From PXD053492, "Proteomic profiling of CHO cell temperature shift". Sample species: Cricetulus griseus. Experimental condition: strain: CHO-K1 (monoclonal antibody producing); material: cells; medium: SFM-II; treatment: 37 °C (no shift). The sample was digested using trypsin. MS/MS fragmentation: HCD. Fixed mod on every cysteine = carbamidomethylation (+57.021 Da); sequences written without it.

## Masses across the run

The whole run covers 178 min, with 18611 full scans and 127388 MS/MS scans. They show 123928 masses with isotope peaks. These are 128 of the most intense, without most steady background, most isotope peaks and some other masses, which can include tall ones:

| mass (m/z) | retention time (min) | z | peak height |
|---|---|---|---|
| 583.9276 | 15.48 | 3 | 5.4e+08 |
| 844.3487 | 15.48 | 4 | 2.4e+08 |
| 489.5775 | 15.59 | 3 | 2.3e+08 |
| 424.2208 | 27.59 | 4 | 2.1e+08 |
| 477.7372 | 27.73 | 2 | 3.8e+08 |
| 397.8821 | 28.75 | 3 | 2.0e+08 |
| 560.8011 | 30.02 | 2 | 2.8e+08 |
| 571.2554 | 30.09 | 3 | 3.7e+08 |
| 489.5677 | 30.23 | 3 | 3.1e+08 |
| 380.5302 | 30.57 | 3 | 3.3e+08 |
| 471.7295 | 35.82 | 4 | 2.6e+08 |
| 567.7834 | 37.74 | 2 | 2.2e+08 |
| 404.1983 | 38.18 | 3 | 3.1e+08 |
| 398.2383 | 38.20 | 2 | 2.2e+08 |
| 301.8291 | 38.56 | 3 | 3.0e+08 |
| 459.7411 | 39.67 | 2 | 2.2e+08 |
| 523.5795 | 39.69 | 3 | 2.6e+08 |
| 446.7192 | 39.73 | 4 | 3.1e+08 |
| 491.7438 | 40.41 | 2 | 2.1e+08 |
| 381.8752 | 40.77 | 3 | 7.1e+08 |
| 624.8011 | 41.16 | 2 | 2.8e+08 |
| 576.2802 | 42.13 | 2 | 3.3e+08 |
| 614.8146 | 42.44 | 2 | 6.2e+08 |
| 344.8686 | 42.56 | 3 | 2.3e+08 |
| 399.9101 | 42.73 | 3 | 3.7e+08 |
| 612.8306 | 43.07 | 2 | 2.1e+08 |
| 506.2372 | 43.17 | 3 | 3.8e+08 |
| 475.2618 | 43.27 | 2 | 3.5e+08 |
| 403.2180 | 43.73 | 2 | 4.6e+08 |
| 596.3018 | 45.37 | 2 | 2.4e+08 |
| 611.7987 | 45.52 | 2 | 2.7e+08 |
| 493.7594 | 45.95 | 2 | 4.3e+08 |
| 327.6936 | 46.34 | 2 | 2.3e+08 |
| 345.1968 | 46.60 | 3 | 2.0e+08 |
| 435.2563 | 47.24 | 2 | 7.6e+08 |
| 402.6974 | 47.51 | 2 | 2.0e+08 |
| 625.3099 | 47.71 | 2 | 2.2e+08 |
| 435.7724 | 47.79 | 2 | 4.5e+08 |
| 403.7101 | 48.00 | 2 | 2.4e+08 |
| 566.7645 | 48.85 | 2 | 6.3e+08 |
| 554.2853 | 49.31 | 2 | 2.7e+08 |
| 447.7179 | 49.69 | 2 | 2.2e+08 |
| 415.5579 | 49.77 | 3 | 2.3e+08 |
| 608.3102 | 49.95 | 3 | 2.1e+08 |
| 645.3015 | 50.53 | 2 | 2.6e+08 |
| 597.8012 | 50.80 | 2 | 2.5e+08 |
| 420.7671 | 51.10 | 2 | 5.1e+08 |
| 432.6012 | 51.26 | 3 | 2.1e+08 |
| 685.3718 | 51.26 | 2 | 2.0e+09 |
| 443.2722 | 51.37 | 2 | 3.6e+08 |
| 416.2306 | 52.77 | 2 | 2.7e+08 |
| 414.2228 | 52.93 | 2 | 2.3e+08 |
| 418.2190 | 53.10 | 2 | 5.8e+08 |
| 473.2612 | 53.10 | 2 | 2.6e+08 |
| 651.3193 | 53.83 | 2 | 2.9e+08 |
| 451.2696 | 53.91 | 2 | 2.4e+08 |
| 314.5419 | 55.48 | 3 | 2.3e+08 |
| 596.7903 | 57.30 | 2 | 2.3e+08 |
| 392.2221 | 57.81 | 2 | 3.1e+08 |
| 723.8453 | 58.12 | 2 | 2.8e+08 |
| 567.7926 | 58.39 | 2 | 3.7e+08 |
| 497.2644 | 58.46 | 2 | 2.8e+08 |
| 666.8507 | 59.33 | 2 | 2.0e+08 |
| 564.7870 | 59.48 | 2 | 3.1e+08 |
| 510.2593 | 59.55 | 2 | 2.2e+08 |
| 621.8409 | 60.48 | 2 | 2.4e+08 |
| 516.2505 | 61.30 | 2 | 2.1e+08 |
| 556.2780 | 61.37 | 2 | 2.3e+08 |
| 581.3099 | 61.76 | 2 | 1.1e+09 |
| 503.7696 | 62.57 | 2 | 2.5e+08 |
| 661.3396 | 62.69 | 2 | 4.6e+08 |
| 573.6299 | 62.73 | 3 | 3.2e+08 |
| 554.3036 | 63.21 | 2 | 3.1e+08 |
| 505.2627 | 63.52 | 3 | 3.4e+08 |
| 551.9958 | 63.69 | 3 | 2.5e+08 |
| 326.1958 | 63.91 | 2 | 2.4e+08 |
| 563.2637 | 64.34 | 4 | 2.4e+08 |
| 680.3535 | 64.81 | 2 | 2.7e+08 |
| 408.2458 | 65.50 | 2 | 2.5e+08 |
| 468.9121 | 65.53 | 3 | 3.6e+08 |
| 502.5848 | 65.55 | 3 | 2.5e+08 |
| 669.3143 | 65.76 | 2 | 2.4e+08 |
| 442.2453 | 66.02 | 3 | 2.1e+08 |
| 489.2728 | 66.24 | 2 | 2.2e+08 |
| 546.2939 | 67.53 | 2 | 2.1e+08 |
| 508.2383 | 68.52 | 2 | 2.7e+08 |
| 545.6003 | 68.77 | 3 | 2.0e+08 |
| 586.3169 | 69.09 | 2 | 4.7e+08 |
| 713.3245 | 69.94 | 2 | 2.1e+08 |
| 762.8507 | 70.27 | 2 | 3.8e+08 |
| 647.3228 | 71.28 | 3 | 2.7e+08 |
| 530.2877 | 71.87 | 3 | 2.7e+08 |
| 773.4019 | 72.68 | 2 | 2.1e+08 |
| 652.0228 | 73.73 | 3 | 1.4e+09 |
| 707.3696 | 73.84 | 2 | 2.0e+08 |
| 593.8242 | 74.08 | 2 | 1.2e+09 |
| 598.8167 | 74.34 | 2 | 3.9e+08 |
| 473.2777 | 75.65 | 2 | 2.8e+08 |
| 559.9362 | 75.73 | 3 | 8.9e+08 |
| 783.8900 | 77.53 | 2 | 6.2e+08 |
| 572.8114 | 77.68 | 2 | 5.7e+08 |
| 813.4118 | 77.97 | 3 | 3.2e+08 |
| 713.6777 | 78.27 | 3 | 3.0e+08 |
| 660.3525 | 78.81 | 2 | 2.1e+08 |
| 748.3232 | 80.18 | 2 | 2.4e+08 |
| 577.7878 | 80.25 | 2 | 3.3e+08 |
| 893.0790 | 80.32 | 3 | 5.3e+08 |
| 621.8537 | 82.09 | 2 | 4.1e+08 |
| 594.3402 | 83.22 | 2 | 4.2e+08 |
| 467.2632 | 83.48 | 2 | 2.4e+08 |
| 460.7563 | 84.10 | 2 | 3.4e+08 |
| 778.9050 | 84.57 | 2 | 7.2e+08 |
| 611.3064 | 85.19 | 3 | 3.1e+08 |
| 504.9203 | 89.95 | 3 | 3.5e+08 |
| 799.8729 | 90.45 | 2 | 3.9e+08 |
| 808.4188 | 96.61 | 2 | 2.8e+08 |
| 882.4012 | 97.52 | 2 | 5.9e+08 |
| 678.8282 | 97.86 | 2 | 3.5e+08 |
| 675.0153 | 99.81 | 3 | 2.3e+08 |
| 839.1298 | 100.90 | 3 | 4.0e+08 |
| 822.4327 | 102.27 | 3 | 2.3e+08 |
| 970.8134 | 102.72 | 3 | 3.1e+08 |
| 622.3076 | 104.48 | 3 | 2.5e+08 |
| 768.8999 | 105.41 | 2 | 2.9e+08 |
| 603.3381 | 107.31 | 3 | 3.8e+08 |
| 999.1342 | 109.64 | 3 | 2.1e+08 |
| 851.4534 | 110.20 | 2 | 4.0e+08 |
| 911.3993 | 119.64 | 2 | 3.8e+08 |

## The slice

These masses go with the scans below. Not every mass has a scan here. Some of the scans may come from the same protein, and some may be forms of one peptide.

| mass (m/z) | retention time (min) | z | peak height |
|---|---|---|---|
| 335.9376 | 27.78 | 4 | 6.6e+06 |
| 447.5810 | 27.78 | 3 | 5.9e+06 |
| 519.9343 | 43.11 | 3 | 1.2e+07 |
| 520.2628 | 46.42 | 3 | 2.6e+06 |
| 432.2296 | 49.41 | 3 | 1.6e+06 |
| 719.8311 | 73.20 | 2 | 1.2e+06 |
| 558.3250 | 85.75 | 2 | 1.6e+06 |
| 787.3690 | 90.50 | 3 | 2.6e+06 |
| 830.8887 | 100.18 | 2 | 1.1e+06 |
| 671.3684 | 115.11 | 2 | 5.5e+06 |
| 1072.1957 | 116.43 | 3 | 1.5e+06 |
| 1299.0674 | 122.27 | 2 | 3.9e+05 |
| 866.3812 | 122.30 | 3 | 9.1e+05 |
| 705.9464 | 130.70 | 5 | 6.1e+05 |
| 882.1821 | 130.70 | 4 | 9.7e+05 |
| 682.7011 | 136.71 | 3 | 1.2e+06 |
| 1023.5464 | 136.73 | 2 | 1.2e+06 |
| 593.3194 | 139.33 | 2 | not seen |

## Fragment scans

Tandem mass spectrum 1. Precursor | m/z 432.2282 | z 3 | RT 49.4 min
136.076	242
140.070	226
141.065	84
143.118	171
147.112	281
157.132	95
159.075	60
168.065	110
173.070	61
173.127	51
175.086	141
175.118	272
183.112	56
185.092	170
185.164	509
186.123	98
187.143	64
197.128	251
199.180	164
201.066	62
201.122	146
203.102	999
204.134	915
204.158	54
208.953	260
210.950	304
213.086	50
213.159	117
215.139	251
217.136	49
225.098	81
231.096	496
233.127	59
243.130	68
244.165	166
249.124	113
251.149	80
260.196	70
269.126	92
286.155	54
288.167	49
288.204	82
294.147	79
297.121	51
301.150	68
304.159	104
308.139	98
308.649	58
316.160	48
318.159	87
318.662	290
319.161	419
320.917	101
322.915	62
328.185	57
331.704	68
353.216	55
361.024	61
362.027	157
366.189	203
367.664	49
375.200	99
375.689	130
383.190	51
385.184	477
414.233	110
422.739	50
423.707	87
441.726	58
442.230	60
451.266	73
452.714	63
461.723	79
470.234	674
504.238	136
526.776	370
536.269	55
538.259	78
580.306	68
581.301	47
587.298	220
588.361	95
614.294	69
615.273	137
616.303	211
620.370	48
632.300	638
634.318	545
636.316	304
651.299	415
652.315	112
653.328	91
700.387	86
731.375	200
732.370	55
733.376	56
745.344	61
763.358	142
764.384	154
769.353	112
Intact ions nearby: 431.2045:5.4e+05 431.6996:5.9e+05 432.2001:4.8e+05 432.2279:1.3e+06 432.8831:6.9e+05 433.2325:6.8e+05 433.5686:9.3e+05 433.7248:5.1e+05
Matches: {"ELLGLHQAEER": "99%"}
Fragment annotation:
- 175.118: y1
- 215.139: a2
- 243.130: b2
- 286.155: y2-H2O
- 304.159: y2
- 308.139: y5-NH3++
- 385.184: y6++
- 422.739: b8-H2O++
- 441.726: y7++
- 442.230: y7++ M+1
- 461.723: y8-NH3++
- 470.234: y8++
- 504.238: y4
- 526.776: y9++
- 614.294: y5-H2O
- 615.273: y5-NH3
- 632.300: y5
- 769.353: y6

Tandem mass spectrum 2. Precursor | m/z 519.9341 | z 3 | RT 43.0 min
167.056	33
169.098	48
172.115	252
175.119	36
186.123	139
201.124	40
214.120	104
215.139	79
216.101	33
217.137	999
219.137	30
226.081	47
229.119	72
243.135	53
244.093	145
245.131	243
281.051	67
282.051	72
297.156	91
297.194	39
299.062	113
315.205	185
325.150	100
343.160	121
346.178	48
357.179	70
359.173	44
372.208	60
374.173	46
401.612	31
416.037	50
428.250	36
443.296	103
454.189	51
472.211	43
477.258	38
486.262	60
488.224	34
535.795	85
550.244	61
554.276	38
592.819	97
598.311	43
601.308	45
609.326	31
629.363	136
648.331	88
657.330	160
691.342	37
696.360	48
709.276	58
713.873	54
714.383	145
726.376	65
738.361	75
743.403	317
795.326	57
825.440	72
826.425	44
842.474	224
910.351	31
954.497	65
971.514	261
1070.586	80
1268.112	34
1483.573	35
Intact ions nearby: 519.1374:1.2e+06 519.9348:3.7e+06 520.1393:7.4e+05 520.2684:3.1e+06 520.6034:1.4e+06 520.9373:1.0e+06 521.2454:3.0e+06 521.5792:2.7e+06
Matches: {"MLENVEVNGEKPAK": "99%"}
Fragment annotation:
- 169.098: internal PA
- 186.123: internal NV-CO
- 201.124: y2-NH3
- 214.120: internal NV
- 215.139: internal LE-CO
- 217.137: a2
- 226.081: internal EN-H2O
- 229.119: internal VE
- 243.135: internal LE
- 244.093: internal EN
- 245.131: b2
- 297.194: y3-H2O
- 315.205: y3
- 325.150: internal ENV-H2O
- 343.160: internal ENV
- 346.178: a3
- 357.179: internal LEN
- 372.208: y7++
- 374.173: b3
- 443.296: y4
- 477.258: y9-H2O++
- 486.262: y9++
- 488.224: b4
- 535.795: y10++
- 592.819: y11++
- 629.363: y6
- 648.331: y12-H2O++
- 657.330: y12++
- 713.873: y13++
- 726.376: y7-NH3
- 743.403: y7
- 825.440: y8-NH3
- 842.474: y8
- 954.497: y9-NH3
- 971.514: y9
- 1070.586: y10

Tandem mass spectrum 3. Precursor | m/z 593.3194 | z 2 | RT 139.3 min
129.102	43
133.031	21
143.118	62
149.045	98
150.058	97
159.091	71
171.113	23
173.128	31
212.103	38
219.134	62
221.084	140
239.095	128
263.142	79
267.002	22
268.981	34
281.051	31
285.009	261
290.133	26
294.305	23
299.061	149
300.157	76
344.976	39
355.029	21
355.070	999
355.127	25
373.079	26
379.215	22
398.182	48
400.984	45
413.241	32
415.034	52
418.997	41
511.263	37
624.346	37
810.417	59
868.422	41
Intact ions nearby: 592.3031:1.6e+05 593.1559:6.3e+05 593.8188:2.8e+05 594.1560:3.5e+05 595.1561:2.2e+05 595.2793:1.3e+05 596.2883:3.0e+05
Matches: {"LGELPNWILM": "99%"}
Fragment annotation:
- 143.118: a2
- 150.058: y1
- 159.091: imm(W)
- 171.113: b2
- 263.142: y2
- 300.157: b3
- 413.241: b4
- 624.346: b6
- 810.417: b7

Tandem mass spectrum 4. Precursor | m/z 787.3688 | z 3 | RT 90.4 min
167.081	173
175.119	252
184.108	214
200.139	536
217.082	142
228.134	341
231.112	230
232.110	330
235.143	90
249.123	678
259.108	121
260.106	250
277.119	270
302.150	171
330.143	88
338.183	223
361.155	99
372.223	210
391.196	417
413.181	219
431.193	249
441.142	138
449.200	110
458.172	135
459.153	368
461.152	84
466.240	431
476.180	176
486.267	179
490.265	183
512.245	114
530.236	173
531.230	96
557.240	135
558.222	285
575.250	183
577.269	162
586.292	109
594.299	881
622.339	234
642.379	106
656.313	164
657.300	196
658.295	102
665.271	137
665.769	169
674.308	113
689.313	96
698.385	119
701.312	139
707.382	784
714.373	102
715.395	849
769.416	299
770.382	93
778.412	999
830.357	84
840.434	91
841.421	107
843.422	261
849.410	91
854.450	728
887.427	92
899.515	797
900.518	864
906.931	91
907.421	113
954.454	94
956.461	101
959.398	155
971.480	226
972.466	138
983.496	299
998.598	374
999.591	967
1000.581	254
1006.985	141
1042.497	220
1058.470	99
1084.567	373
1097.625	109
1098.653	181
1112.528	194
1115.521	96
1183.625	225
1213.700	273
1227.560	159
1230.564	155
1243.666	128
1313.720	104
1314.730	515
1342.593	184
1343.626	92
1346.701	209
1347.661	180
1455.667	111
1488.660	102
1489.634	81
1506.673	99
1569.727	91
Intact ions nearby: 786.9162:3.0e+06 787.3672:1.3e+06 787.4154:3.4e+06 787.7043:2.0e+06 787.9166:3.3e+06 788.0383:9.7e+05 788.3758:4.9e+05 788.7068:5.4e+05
Matches: {"EFATVDKNLDDEEFLQQYR": "99%"}
Fragment annotation:
- 175.119: y1
- 249.123: a2
- 259.108: b2-H2O
- 277.119: b2
- 330.143: b3-H2O
- 338.183: y2
- 431.193: b4-H2O
- 449.200: b4
- 466.240: y3
- 577.269: y4-NH3
- 594.299: y4
- 689.313: b12++
- 707.382: y5
- 849.410: y13++
- 854.450: y6
- 887.427: b8-H2O
- 906.931: y14++
- 956.461: y15++
- 983.496: y7
- 1006.985: y16++
- 1042.497: y17++
- 1112.528: y8
- 1115.521: b10-H2O
- 1227.560: y9
- 1230.564: b11-H2O
- 1342.593: y10
- 1455.667: y11
- 1488.660: b13-H2O
- 1489.634: b13-NH3
- 1506.673: b13
- 1569.727: y12
Probable second peptide in the scan: NIYVLQELDNPGAK, 2+, precursor 787.41. Ions: b2 228.134, y4 372.223, b3 391.196, y5 486.267, b4 490.265, y7 714.373, y8 843.422, y9 971.480, y10 1084.567, y11 1183.625, y12 1346.701

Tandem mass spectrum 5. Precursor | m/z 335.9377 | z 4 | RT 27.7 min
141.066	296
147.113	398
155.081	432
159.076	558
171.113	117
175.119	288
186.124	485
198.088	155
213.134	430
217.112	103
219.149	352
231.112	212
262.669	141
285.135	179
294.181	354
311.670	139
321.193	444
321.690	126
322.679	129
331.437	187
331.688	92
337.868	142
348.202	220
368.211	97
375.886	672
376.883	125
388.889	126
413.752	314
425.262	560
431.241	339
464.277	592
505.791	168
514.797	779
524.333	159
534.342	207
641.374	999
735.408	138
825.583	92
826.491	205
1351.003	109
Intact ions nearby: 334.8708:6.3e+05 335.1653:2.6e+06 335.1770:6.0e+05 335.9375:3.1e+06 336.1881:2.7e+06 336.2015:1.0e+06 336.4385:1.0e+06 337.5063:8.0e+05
Matches: {"GTGPTTGKPLHFK": "99%"}
Fragment annotation:
- 141.066: b2-H2O
- 147.113: y1
- 155.081: internal GP
- 159.076: b2
- 186.124: internal GK
- 198.088: b3-H2O
- 285.135: internal HF
- 294.181: y2
- 321.193: y5++
- 331.437: prec-H2O++++
- 331.688: prec-H2O++++ M+1
- 348.202: internal PLH
- 375.886: y10+++
- 413.752: y7++
- 431.241: y3
- 464.277: y8++
- 505.791: y9-H2O++
- 514.797: y9++
- 641.374: y5
- 826.491: y7

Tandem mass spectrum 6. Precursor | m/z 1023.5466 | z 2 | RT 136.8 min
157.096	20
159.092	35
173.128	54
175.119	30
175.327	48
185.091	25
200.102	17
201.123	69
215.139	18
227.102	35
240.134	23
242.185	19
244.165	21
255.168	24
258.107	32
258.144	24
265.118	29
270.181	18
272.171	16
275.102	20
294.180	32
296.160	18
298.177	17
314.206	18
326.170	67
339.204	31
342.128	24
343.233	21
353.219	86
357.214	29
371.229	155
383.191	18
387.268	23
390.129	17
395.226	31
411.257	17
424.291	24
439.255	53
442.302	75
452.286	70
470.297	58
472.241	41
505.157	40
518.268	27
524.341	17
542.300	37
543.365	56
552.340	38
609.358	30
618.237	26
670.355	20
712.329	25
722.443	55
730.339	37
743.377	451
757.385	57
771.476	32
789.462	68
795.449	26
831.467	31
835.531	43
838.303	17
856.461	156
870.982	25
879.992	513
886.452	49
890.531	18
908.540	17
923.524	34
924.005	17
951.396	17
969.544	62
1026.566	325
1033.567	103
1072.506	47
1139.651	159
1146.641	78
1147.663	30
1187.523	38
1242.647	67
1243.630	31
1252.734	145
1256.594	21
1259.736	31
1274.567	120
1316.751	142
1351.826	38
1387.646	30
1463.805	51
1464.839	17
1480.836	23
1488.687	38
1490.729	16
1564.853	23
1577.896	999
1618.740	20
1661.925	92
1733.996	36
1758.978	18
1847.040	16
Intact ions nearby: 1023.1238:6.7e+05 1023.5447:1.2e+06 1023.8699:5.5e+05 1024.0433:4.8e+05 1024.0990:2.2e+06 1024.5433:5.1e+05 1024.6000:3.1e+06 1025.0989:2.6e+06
Matches: {"AESPPTFGLLFDIDGVLVR": "99%"}
Fragment annotation:
- 175.119: y1
- 270.181: internal GVL
- 296.160: internal PPT
- 383.191: internal SPPT
- 387.268: y3
- 543.365: y5
- 712.329: b7-H2O
- 730.339: b7
- 771.476: y7
- 831.467: y15++
- 870.982: y16-H2O++
- 879.992: y16++
- 923.524: y17++
- 1033.567: y9
- 1146.641: y10
- 1259.736: y11
- 1316.751: y12
- 1463.805: y13
- 1564.853: y14
- 1661.925: y15
- 1758.978: y16

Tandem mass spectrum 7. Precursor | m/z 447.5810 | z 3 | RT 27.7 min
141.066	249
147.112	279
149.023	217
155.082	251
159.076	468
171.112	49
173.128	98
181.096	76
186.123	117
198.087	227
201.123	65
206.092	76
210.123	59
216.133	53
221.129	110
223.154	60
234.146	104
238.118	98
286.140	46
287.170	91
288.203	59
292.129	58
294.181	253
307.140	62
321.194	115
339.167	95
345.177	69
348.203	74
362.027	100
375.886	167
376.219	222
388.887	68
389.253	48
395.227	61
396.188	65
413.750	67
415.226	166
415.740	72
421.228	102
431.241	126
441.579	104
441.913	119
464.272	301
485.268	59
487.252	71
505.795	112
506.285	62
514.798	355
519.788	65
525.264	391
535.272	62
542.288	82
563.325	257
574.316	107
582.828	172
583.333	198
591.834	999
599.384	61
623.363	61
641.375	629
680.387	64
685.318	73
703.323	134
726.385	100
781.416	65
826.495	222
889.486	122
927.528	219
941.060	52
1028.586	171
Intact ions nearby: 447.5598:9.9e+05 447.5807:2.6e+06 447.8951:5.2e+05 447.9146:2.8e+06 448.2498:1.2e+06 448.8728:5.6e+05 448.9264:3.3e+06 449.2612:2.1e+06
The same neutral mass as scan 5, in a different charge state and at about the same time. The peaks in common include that scan's y3, y5, y5++, y7, y7++, y8++, y9++ and y10+++.
Matches: {"GTGPTTGKPLHFK": "99%"}
Fragment annotation:
- 141.066: b2-H2O
- 147.112: y1
- 155.082: internal GP
- 159.076: b2
- 186.123: internal GK
- 198.087: b3-H2O
- 294.181: y2
- 321.194: y5++
- 348.203: internal PLH
- 375.886: y10+++
- 376.219: y10+++ M+1
- 396.188: b5-H2O
- 413.750: y7++
- 431.241: y3
- 441.579: prec-H2O+++
- 441.913: prec-H2O+++ M+1
- 464.272: y8++
- 485.268: internal PTTGK
- 505.795: y9-H2O++
- 506.285: y9-NH3++
- 514.798: y9++
- 563.325: y10++
- 582.828: y11-H2O++
- 583.333: y11-H2O++ M+1
- 591.834: y11++
- 641.375: y5
- 826.495: y7
- 1028.586: y9
Probable second peptide in the scan: SKAEAESLYQSK, 3+, precursor 447.56. Ions: b2 216.133, y2 234.146, b3 287.170, b5 487.252, y4 525.264, b7 703.323

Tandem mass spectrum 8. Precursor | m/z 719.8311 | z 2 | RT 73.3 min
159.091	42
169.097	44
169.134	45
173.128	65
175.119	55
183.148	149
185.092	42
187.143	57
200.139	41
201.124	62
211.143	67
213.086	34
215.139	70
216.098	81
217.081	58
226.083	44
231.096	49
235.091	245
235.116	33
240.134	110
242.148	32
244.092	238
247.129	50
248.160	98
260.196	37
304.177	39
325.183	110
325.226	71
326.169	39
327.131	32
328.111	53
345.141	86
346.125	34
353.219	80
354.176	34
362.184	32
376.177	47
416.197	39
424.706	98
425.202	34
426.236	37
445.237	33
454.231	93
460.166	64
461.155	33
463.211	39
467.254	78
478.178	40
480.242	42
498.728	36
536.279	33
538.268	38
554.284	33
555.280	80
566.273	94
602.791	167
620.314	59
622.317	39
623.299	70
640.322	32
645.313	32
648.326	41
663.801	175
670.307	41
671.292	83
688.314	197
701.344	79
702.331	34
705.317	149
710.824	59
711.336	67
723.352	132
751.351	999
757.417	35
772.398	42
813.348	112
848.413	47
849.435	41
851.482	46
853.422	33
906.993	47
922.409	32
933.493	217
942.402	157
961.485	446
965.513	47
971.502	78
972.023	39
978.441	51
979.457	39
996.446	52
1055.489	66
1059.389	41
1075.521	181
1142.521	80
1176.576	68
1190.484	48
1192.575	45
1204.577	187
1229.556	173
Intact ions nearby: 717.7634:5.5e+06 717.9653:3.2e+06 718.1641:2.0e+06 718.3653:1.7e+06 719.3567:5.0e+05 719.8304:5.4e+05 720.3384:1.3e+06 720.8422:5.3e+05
Matches: {"FRFDGQPINETD": "99%"}
Fragment annotation:
- 217.081: y2-H2O
- 235.091: y2
- 304.177: b2
- 327.131: internal NET-H2O
- 345.141: internal NET
- 346.125: y3-H2O
- 376.177: b6++
- 416.197: b7-NH3++
- 424.706: b7++
- 454.231: internal PINE
- 460.166: y4-H2O
- 461.155: y4-NH3
- 478.178: y4
- 538.268: b9++
- 555.280: internal PINET
- 566.273: b4
- 602.791: b10++
- 623.299: b5
- 670.307: y6-H2O
- 671.292: y6-NH3
- 688.314: y6
- 710.824: prec-H2O++
- 723.352: a6
- 751.351: b6
- 848.413: b7
- 933.493: a8
- 961.485: b8
- 1075.521: b9
- 1176.576: a10
- 1204.577: b10

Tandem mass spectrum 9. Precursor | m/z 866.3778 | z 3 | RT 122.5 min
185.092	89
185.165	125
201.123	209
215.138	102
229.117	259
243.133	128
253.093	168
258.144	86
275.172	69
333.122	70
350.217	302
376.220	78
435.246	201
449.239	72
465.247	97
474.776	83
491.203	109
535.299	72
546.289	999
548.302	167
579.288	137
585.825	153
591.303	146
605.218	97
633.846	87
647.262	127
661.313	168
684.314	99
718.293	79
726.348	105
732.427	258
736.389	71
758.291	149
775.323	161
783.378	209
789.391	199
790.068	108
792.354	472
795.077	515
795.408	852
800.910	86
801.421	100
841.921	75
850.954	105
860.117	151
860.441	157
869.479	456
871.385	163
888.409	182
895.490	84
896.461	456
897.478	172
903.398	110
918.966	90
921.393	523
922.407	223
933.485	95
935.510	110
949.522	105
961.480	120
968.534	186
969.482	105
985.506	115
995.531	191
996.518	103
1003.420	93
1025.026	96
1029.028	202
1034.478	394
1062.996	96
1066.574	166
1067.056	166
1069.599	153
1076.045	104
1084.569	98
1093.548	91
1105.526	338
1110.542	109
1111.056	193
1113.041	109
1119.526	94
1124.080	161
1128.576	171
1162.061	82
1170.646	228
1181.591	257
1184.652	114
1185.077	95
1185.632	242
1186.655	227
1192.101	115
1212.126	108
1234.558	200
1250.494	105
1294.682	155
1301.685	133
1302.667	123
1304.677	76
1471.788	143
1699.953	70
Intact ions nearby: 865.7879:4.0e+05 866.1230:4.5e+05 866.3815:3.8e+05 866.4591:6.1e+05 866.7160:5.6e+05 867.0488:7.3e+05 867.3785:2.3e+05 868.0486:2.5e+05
Matches: {"MSNWQGAIDSCLEALEMDPSNTK": "99%"}
Fragment annotation:
- 333.122: b3
- 449.239: y4
- 546.289: y5
- 647.262: b5
- 661.313: y6
- 758.291: b7-NH3
- 775.323: b7
- 792.354: y7
- 871.385: b8-NH3
- 888.409: b8
- 903.398: y8-H2O
- 921.393: y8
- 1003.420: b9
- 1034.478: y9
- 1105.526: y10
- 1234.558: y11
- 1250.494: b11
Probable second peptide in the scan: VIHDNFGIVEGLMTTVHAITATQK, 3+, precursor 865.79. Ions: y2 275.172, b3 350.217, y3 376.220, b4 465.247, y5 548.302, b5 579.288, y7 732.427, b7 783.378, y8 869.479, b8 896.461, b9 995.531, y10 1069.599, y11 1170.646, b11 1181.591, b12 1294.682, y12 1301.685, y14 1471.788

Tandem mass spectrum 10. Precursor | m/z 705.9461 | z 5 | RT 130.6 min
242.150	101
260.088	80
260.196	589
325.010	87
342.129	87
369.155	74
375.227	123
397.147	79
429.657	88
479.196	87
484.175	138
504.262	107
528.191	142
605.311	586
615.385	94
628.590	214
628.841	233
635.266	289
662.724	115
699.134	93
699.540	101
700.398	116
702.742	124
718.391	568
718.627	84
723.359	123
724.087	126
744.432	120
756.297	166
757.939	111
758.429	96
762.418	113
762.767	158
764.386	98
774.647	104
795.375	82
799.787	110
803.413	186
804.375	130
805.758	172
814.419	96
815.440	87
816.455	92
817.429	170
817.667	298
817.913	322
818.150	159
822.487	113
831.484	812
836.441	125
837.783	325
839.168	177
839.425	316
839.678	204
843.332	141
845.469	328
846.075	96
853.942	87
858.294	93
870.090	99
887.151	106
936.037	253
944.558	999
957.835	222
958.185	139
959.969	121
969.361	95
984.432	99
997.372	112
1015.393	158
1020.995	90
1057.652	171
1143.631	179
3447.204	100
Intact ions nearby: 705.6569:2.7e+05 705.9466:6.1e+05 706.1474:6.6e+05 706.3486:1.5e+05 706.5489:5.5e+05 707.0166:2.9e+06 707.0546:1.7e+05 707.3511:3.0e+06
Matches: {"DGSGDSHPDFPEDADIDLKDVDKILLITEDLK": "90%"}
Fragment annotation:
- 260.088: b3
- 260.196: y2
- 342.129: internal PED
- 375.227: y3
- 397.147: internal GDSH
- 504.262: y4
- 528.191: internal PEDAD
- 605.311: y5
- 700.398: y18+++
- 718.391: y6
- 724.087: y19+++
- 757.939: y13++
- 762.418: y20+++
- 762.767: b15-H2O++
- 831.484: y7
- 837.783: y22+++
- 936.037: y16++
- 944.558: y8
- 997.372: b10-H2O
- 1015.393: b10
- 1057.652: y9

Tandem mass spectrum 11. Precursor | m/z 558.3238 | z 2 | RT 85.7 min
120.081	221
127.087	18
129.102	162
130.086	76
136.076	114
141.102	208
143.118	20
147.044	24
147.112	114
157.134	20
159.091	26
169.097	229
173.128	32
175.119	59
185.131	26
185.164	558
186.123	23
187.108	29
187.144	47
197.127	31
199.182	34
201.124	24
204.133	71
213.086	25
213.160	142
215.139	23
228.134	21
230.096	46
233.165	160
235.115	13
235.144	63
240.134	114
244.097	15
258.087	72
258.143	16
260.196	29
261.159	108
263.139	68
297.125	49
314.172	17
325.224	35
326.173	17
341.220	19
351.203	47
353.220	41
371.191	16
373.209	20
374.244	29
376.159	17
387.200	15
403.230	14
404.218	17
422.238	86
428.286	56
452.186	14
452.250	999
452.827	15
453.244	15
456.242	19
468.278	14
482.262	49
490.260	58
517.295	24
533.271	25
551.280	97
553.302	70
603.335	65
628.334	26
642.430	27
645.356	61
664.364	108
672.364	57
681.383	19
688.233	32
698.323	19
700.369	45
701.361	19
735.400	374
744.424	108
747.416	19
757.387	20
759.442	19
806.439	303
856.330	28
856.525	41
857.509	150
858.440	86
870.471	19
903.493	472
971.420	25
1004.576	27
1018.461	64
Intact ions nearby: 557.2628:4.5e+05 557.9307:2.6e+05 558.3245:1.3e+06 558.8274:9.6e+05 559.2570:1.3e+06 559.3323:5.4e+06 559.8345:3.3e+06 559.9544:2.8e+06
Matches: {"VIPAALEAFGK": "99%"}
Fragment annotation:
- 120.081: imm(F)
- 129.102: y1-H2O
- 130.086: y1-NH3
- 141.102: internal PA-CO
- 147.112: y1
- 169.097: internal PA
- 185.164: a2
- 186.123: y2-H2O
- 187.108: y2-NH3
- 204.133: y2
- 213.160: b2
- 240.134: internal PAA
- 314.172: internal ALE
- 351.203: y3
- 353.220: internal IPAA
- 422.238: y4
- 452.250: y9++
- 482.262: internal PAALE
- 533.271: y5-H2O
- 551.280: y5
- 664.364: y6
- 735.400: y7
- 806.439: y8
- 903.493: y9

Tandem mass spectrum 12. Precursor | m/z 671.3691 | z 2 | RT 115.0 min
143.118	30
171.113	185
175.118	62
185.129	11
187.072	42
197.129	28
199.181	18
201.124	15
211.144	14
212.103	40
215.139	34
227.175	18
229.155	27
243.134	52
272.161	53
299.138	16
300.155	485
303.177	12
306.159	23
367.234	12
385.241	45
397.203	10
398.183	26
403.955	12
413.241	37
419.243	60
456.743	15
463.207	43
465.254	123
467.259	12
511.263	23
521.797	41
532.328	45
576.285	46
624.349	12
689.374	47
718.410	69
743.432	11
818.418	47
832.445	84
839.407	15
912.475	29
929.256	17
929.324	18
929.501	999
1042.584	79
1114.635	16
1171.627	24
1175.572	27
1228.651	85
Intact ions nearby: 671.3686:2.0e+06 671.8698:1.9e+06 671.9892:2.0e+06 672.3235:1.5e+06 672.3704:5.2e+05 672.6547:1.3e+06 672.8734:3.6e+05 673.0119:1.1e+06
Compared with scan 3, this peptide measures about 156.10 Da heavier. Recurring here: scan 3's b2, b3 and b4. Moved by the same mass: scan 3's y1 to 306.159 (y2 here), y2 to 419.243 (y3 here).
Matches: {"LGELPNWILMR": "99%"}
Fragment annotation:
- 143.118: a2
- 171.113: b2
- 175.118: y1
- 187.072: internal GE
- 199.181: internal IL-CO
- 211.144: internal LP
- 212.103: internal PN
- 215.139: internal EL-CO
- 227.175: internal IL
- 243.134: internal EL
- 272.161: a3
- 300.155: b3
- 306.159: y2
- 385.241: a4
- 398.183: internal PNW
- 413.241: b4
- 419.243: y3
- 456.743: y7-NH3++
- 465.254: y7++
- 511.263: internal LPNW
- 521.797: y8++
- 532.328: y4
- 624.349: internal PNWIL
- 718.410: y5
- 832.445: y6
- 912.475: y7-NH3
- 929.501: y7
- 1042.584: y8
- 1171.627: y9
- 1228.651: y10
Probable second peptide in the scan: YYGGAEVVDEIELLCQR, 3+, precursor 671.99. Ions: y2 303.177, y3 463.207, y5 689.374, y6 818.418, y9 1175.572

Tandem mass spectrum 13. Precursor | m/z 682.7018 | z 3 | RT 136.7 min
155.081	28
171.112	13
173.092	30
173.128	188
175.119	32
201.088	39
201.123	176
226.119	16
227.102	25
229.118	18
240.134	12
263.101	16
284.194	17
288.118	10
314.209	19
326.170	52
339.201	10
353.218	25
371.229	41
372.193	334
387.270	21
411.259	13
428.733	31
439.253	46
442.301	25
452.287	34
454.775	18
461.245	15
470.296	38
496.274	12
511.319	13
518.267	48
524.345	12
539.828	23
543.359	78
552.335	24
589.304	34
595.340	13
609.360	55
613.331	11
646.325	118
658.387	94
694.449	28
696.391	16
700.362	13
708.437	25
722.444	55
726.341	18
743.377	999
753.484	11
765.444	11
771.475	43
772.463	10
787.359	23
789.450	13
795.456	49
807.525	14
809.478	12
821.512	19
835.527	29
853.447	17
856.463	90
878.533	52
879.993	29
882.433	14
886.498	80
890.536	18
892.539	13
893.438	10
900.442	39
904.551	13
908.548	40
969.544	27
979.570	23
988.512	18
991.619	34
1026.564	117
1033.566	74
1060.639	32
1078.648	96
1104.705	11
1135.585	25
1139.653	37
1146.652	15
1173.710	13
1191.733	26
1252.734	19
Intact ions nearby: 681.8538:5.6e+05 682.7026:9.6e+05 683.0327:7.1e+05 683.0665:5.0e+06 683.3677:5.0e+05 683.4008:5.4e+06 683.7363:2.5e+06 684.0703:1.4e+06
Same neutral mass as scan 6, at another charge and at about the same time. Recurring here: that scan's y1, y3, y5, y7, y9, y10 and y16++.
Matches: {"AESPPTFGLLFDIDGVLVR": "90%"}
Fragment annotation:
- 173.092: a2
- 175.119: y1
- 201.088: b2
- 288.118: b3
- 387.270: y3
- 543.359: y5
- 658.387: y6
- 771.475: y7
- 787.359: b8
- 879.993: y16++
- 882.433: b9-H2O
- 886.498: y8
- 900.442: b9
- 1033.566: y9
- 1146.652: y10

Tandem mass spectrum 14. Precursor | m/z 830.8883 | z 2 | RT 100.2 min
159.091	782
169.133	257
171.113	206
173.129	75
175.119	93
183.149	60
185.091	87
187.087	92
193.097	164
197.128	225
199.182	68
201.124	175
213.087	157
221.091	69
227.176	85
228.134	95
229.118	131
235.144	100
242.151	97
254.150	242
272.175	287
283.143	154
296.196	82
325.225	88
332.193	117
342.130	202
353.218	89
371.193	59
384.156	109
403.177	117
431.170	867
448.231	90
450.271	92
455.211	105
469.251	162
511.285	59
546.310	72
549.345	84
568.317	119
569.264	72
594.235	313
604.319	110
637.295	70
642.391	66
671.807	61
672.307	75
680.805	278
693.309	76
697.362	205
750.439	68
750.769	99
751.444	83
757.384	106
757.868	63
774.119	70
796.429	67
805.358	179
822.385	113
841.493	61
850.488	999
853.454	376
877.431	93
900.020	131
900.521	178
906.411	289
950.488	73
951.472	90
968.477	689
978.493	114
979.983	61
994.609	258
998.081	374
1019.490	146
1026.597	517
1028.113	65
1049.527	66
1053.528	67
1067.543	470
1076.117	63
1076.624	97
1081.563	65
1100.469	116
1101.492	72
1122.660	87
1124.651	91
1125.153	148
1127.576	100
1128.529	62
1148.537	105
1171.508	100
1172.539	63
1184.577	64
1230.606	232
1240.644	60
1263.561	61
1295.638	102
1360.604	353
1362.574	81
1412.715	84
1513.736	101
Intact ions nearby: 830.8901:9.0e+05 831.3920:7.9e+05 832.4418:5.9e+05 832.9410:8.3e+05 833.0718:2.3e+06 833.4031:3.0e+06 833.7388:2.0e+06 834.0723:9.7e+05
Matches: {"WLPDELTGNADSWR with an M+1 precursor": "95%"}
Fragment annotation:
- 159.091: imm(W)
- 175.119: y1
- 272.175: a2
- 403.177: y7++
- 448.231: y3
- 671.807: y12-H2O++
- 672.307: y12-NH3++
- 680.805: y12++
- 805.358: y7
- 906.411: y8
- 1019.490: y9
- 1148.537: y10
- 1263.561: y11
- 1360.604: y12

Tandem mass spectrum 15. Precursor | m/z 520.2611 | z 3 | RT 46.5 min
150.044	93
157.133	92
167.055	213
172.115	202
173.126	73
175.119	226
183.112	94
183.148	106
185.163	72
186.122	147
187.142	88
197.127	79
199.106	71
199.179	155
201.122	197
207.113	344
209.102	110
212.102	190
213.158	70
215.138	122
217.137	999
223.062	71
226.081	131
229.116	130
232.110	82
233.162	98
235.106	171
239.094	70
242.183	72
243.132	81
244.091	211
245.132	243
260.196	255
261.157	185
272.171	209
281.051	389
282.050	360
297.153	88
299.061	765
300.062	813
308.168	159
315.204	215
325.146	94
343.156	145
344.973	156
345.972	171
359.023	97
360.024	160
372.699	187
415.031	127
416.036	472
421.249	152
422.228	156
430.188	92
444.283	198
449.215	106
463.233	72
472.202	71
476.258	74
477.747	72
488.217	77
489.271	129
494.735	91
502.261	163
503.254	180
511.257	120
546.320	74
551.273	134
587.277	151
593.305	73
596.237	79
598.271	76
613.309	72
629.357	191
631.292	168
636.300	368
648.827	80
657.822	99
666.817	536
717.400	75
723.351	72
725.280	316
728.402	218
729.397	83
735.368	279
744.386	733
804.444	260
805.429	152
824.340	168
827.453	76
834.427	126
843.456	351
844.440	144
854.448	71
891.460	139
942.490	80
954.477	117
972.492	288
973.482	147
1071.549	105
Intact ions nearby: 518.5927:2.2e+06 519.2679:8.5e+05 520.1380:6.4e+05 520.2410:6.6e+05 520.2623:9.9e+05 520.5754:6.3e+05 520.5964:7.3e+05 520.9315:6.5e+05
Against scan 2, the neutral mass is about 0.98 Da heavier. The peaks in common include that scan's b2, b4, y3 and y6. Shifted by that mass, divided by the ion's charge: scan 2's y7 to 744.386, y7++ to 372.699, y8 to 843.456, y9 to 972.492, y10 to 1071.549.
Matches: {"MLENVEVN[+0.9840]GEKPAK": "99%"}
Fragment annotation:
- 201.122: y2-NH3
- 217.137: a2
- 245.132: b2
- 315.204: y3
- 325.146: internal ENV-H2O
- 343.156: internal ENV
- 372.699: y7++
- 422.228: y8++
- 430.188: internal N[+0.9840]GEK
- 472.202: internal ENVE
- 477.747: y9-H2O++
- 488.217: b4
- 587.277: b5
- 593.305: y11++
- 629.357: y6
- 648.827: y12-H2O++
- 657.822: y12++
- 744.386: y7
- 843.456: y8
- 954.477: y9-H2O
- 972.492: y9
- 1071.549: y10

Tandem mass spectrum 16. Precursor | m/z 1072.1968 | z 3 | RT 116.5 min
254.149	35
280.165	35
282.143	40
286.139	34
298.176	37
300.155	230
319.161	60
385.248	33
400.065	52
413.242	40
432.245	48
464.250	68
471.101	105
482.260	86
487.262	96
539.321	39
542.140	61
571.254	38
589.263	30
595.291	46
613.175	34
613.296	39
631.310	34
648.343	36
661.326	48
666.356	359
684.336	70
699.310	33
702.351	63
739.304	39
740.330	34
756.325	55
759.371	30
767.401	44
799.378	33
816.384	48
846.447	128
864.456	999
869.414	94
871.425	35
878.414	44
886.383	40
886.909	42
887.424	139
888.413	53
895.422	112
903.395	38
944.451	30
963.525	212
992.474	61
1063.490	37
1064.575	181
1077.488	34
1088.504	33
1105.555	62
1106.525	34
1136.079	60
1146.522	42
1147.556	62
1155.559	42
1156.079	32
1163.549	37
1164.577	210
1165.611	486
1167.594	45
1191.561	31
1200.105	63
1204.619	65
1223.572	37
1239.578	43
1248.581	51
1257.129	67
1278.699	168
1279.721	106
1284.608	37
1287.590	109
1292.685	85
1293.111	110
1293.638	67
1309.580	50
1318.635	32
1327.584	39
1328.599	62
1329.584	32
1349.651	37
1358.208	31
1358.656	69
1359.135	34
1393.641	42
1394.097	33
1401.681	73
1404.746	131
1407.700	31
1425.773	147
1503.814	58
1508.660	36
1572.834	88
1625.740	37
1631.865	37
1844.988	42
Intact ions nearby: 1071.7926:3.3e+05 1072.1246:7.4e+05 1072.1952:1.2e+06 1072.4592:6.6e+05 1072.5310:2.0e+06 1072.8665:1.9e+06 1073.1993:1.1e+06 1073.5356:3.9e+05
Matches: {"EGLLSMANAGPNTNGSQFFITTVPTPHLDGK": "99%"}
Fragment annotation:
- 280.165: internal TVP-H2O
- 282.143: b3-H2O
- 286.139: internal LDG
- 298.176: internal TVP
- 300.155: b3
- 319.161: y3
- 413.242: b4
- 432.245: y4
- 482.260: y9++
- 613.296: b6-H2O
- 631.310: b6
- 648.343: y6-H2O
- 661.326: internal PTPHLD
- 666.356: y6
- 684.336: b7-H2O
- 702.351: b7
- 767.401: y7
- 799.378: b8-NH3
- 816.384: b8
- 846.447: y8-H2O
- 864.456: y8
- 869.414: b9-H2O
- 887.424: b9
- 944.451: b10
- 963.525: y9
- 1064.575: y10
- 1136.079: y21++
- 1155.559: b12
- 1156.079: y22-NH3++
- 1164.577: y22++
- 1165.611: y11
- 1200.105: y23++
- 1239.578: b13-NH3
- 1257.129: y24++
- 1278.699: y12
- 1349.651: y26-NH3++
- 1401.681: y27++
- 1425.773: y13
- 1572.834: y14
- 1625.740: b17-NH3
- 1844.988: y17

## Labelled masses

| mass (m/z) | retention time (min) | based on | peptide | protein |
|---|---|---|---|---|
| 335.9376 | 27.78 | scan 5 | GTGPTTGKPLHFK | Peptidyl-prolyl cis-trans isomerase D (A0A3L7IHP4) |
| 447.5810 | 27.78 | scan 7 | GTGPTTGKPLHFK | Peptidyl-prolyl cis-trans isomerase D (A0A3L7IHP4) |
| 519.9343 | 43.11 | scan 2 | MLENVEVNGEKPAK | Peptidyl-prolyl cis-trans isomerase D (A0A3L7IHP4) |
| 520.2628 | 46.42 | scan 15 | MLENVEVN[+0.9840]GEKPAK | Peptidyl-prolyl cis-trans isomerase D (A0A3L7IHP4) |
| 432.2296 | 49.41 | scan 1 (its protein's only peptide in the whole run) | ELLGLHQAEER | Tut7 (rests on one peptide) |
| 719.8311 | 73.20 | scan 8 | FRFDGQPINETD | SUMO2 |
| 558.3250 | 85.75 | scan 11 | VIPAALEAFGK | Hdhd5 |
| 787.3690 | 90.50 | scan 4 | EFATVDKNLDDEEFLQQYR | Pdcl |
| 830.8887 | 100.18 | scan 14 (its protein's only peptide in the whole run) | WLPDELTGNADSWR with an M+1 precursor | Tut7 (rests on one peptide) |
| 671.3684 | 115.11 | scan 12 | LGELPNWILMR | Atp5mf |
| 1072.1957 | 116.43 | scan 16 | EGLLSMANAGPNTNGSQFFITTVPTPHLDGK | Peptidyl-prolyl cis-trans isomerase D (A0A3L7IHP4) |
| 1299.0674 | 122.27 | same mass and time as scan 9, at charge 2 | MSNWQGAIDSCLEALEMDPSNTK | Peptidyl-prolyl cis-trans isomerase D (A0A3L7IHP4) |
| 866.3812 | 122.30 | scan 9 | MSNWQGAIDSCLEALEMDPSNTK | Peptidyl-prolyl cis-trans isomerase D (A0A3L7IHP4) |
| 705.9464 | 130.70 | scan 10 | DGSGDSHPDFPEDADIDLKDVDKILLITEDLK | Peptidyl-prolyl cis-trans isomerase D (A0A3L7IHP4) |
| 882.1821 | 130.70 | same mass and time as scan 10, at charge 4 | DGSGDSHPDFPEDADIDLKDVDKILLITEDLK | Peptidyl-prolyl cis-trans isomerase D (A0A3L7IHP4) |
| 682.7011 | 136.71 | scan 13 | AESPPTFGLLFDIDGVLVR | Hdhd5 |
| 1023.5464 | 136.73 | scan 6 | AESPPTFGLLFDIDGVLVR | Hdhd5 |
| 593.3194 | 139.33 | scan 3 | LGELPNWILM | Atp5mf |

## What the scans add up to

- Scans 1 and 14: 2 peptides of RNA uridylyltransferase (Tut7, A0A9J7FPJ0). These scans cover residues 101-114 and 213-223 of its 1537 residues.
- Scans 2, 5, 7, 9, 10, 15 and 16: 5 peptides of Peptidyl-prolyl cis-trans isomerase D (LOC100752921, A0A3L7IHP4). These scans cover residues 57-69, 115-145, 161-174, 196-227 and 286-308 of its 370 residues.
- Scans 3 and 12: 2 peptides of ATP synthase F(0) complex subunit f, mitochondrial (Atp5mf, A0A8C2MD74). These scans cover residues 17-27 of its 88 residues.
- Scans 6, 11 and 13: 2 peptides of Haloacid dehalogenase-like hydrolase domain-containing 5 isoform X3 (Hdhd5, A0A9J7GFF1). These scans cover residues 41-59 and 63-73 of its 445 residues.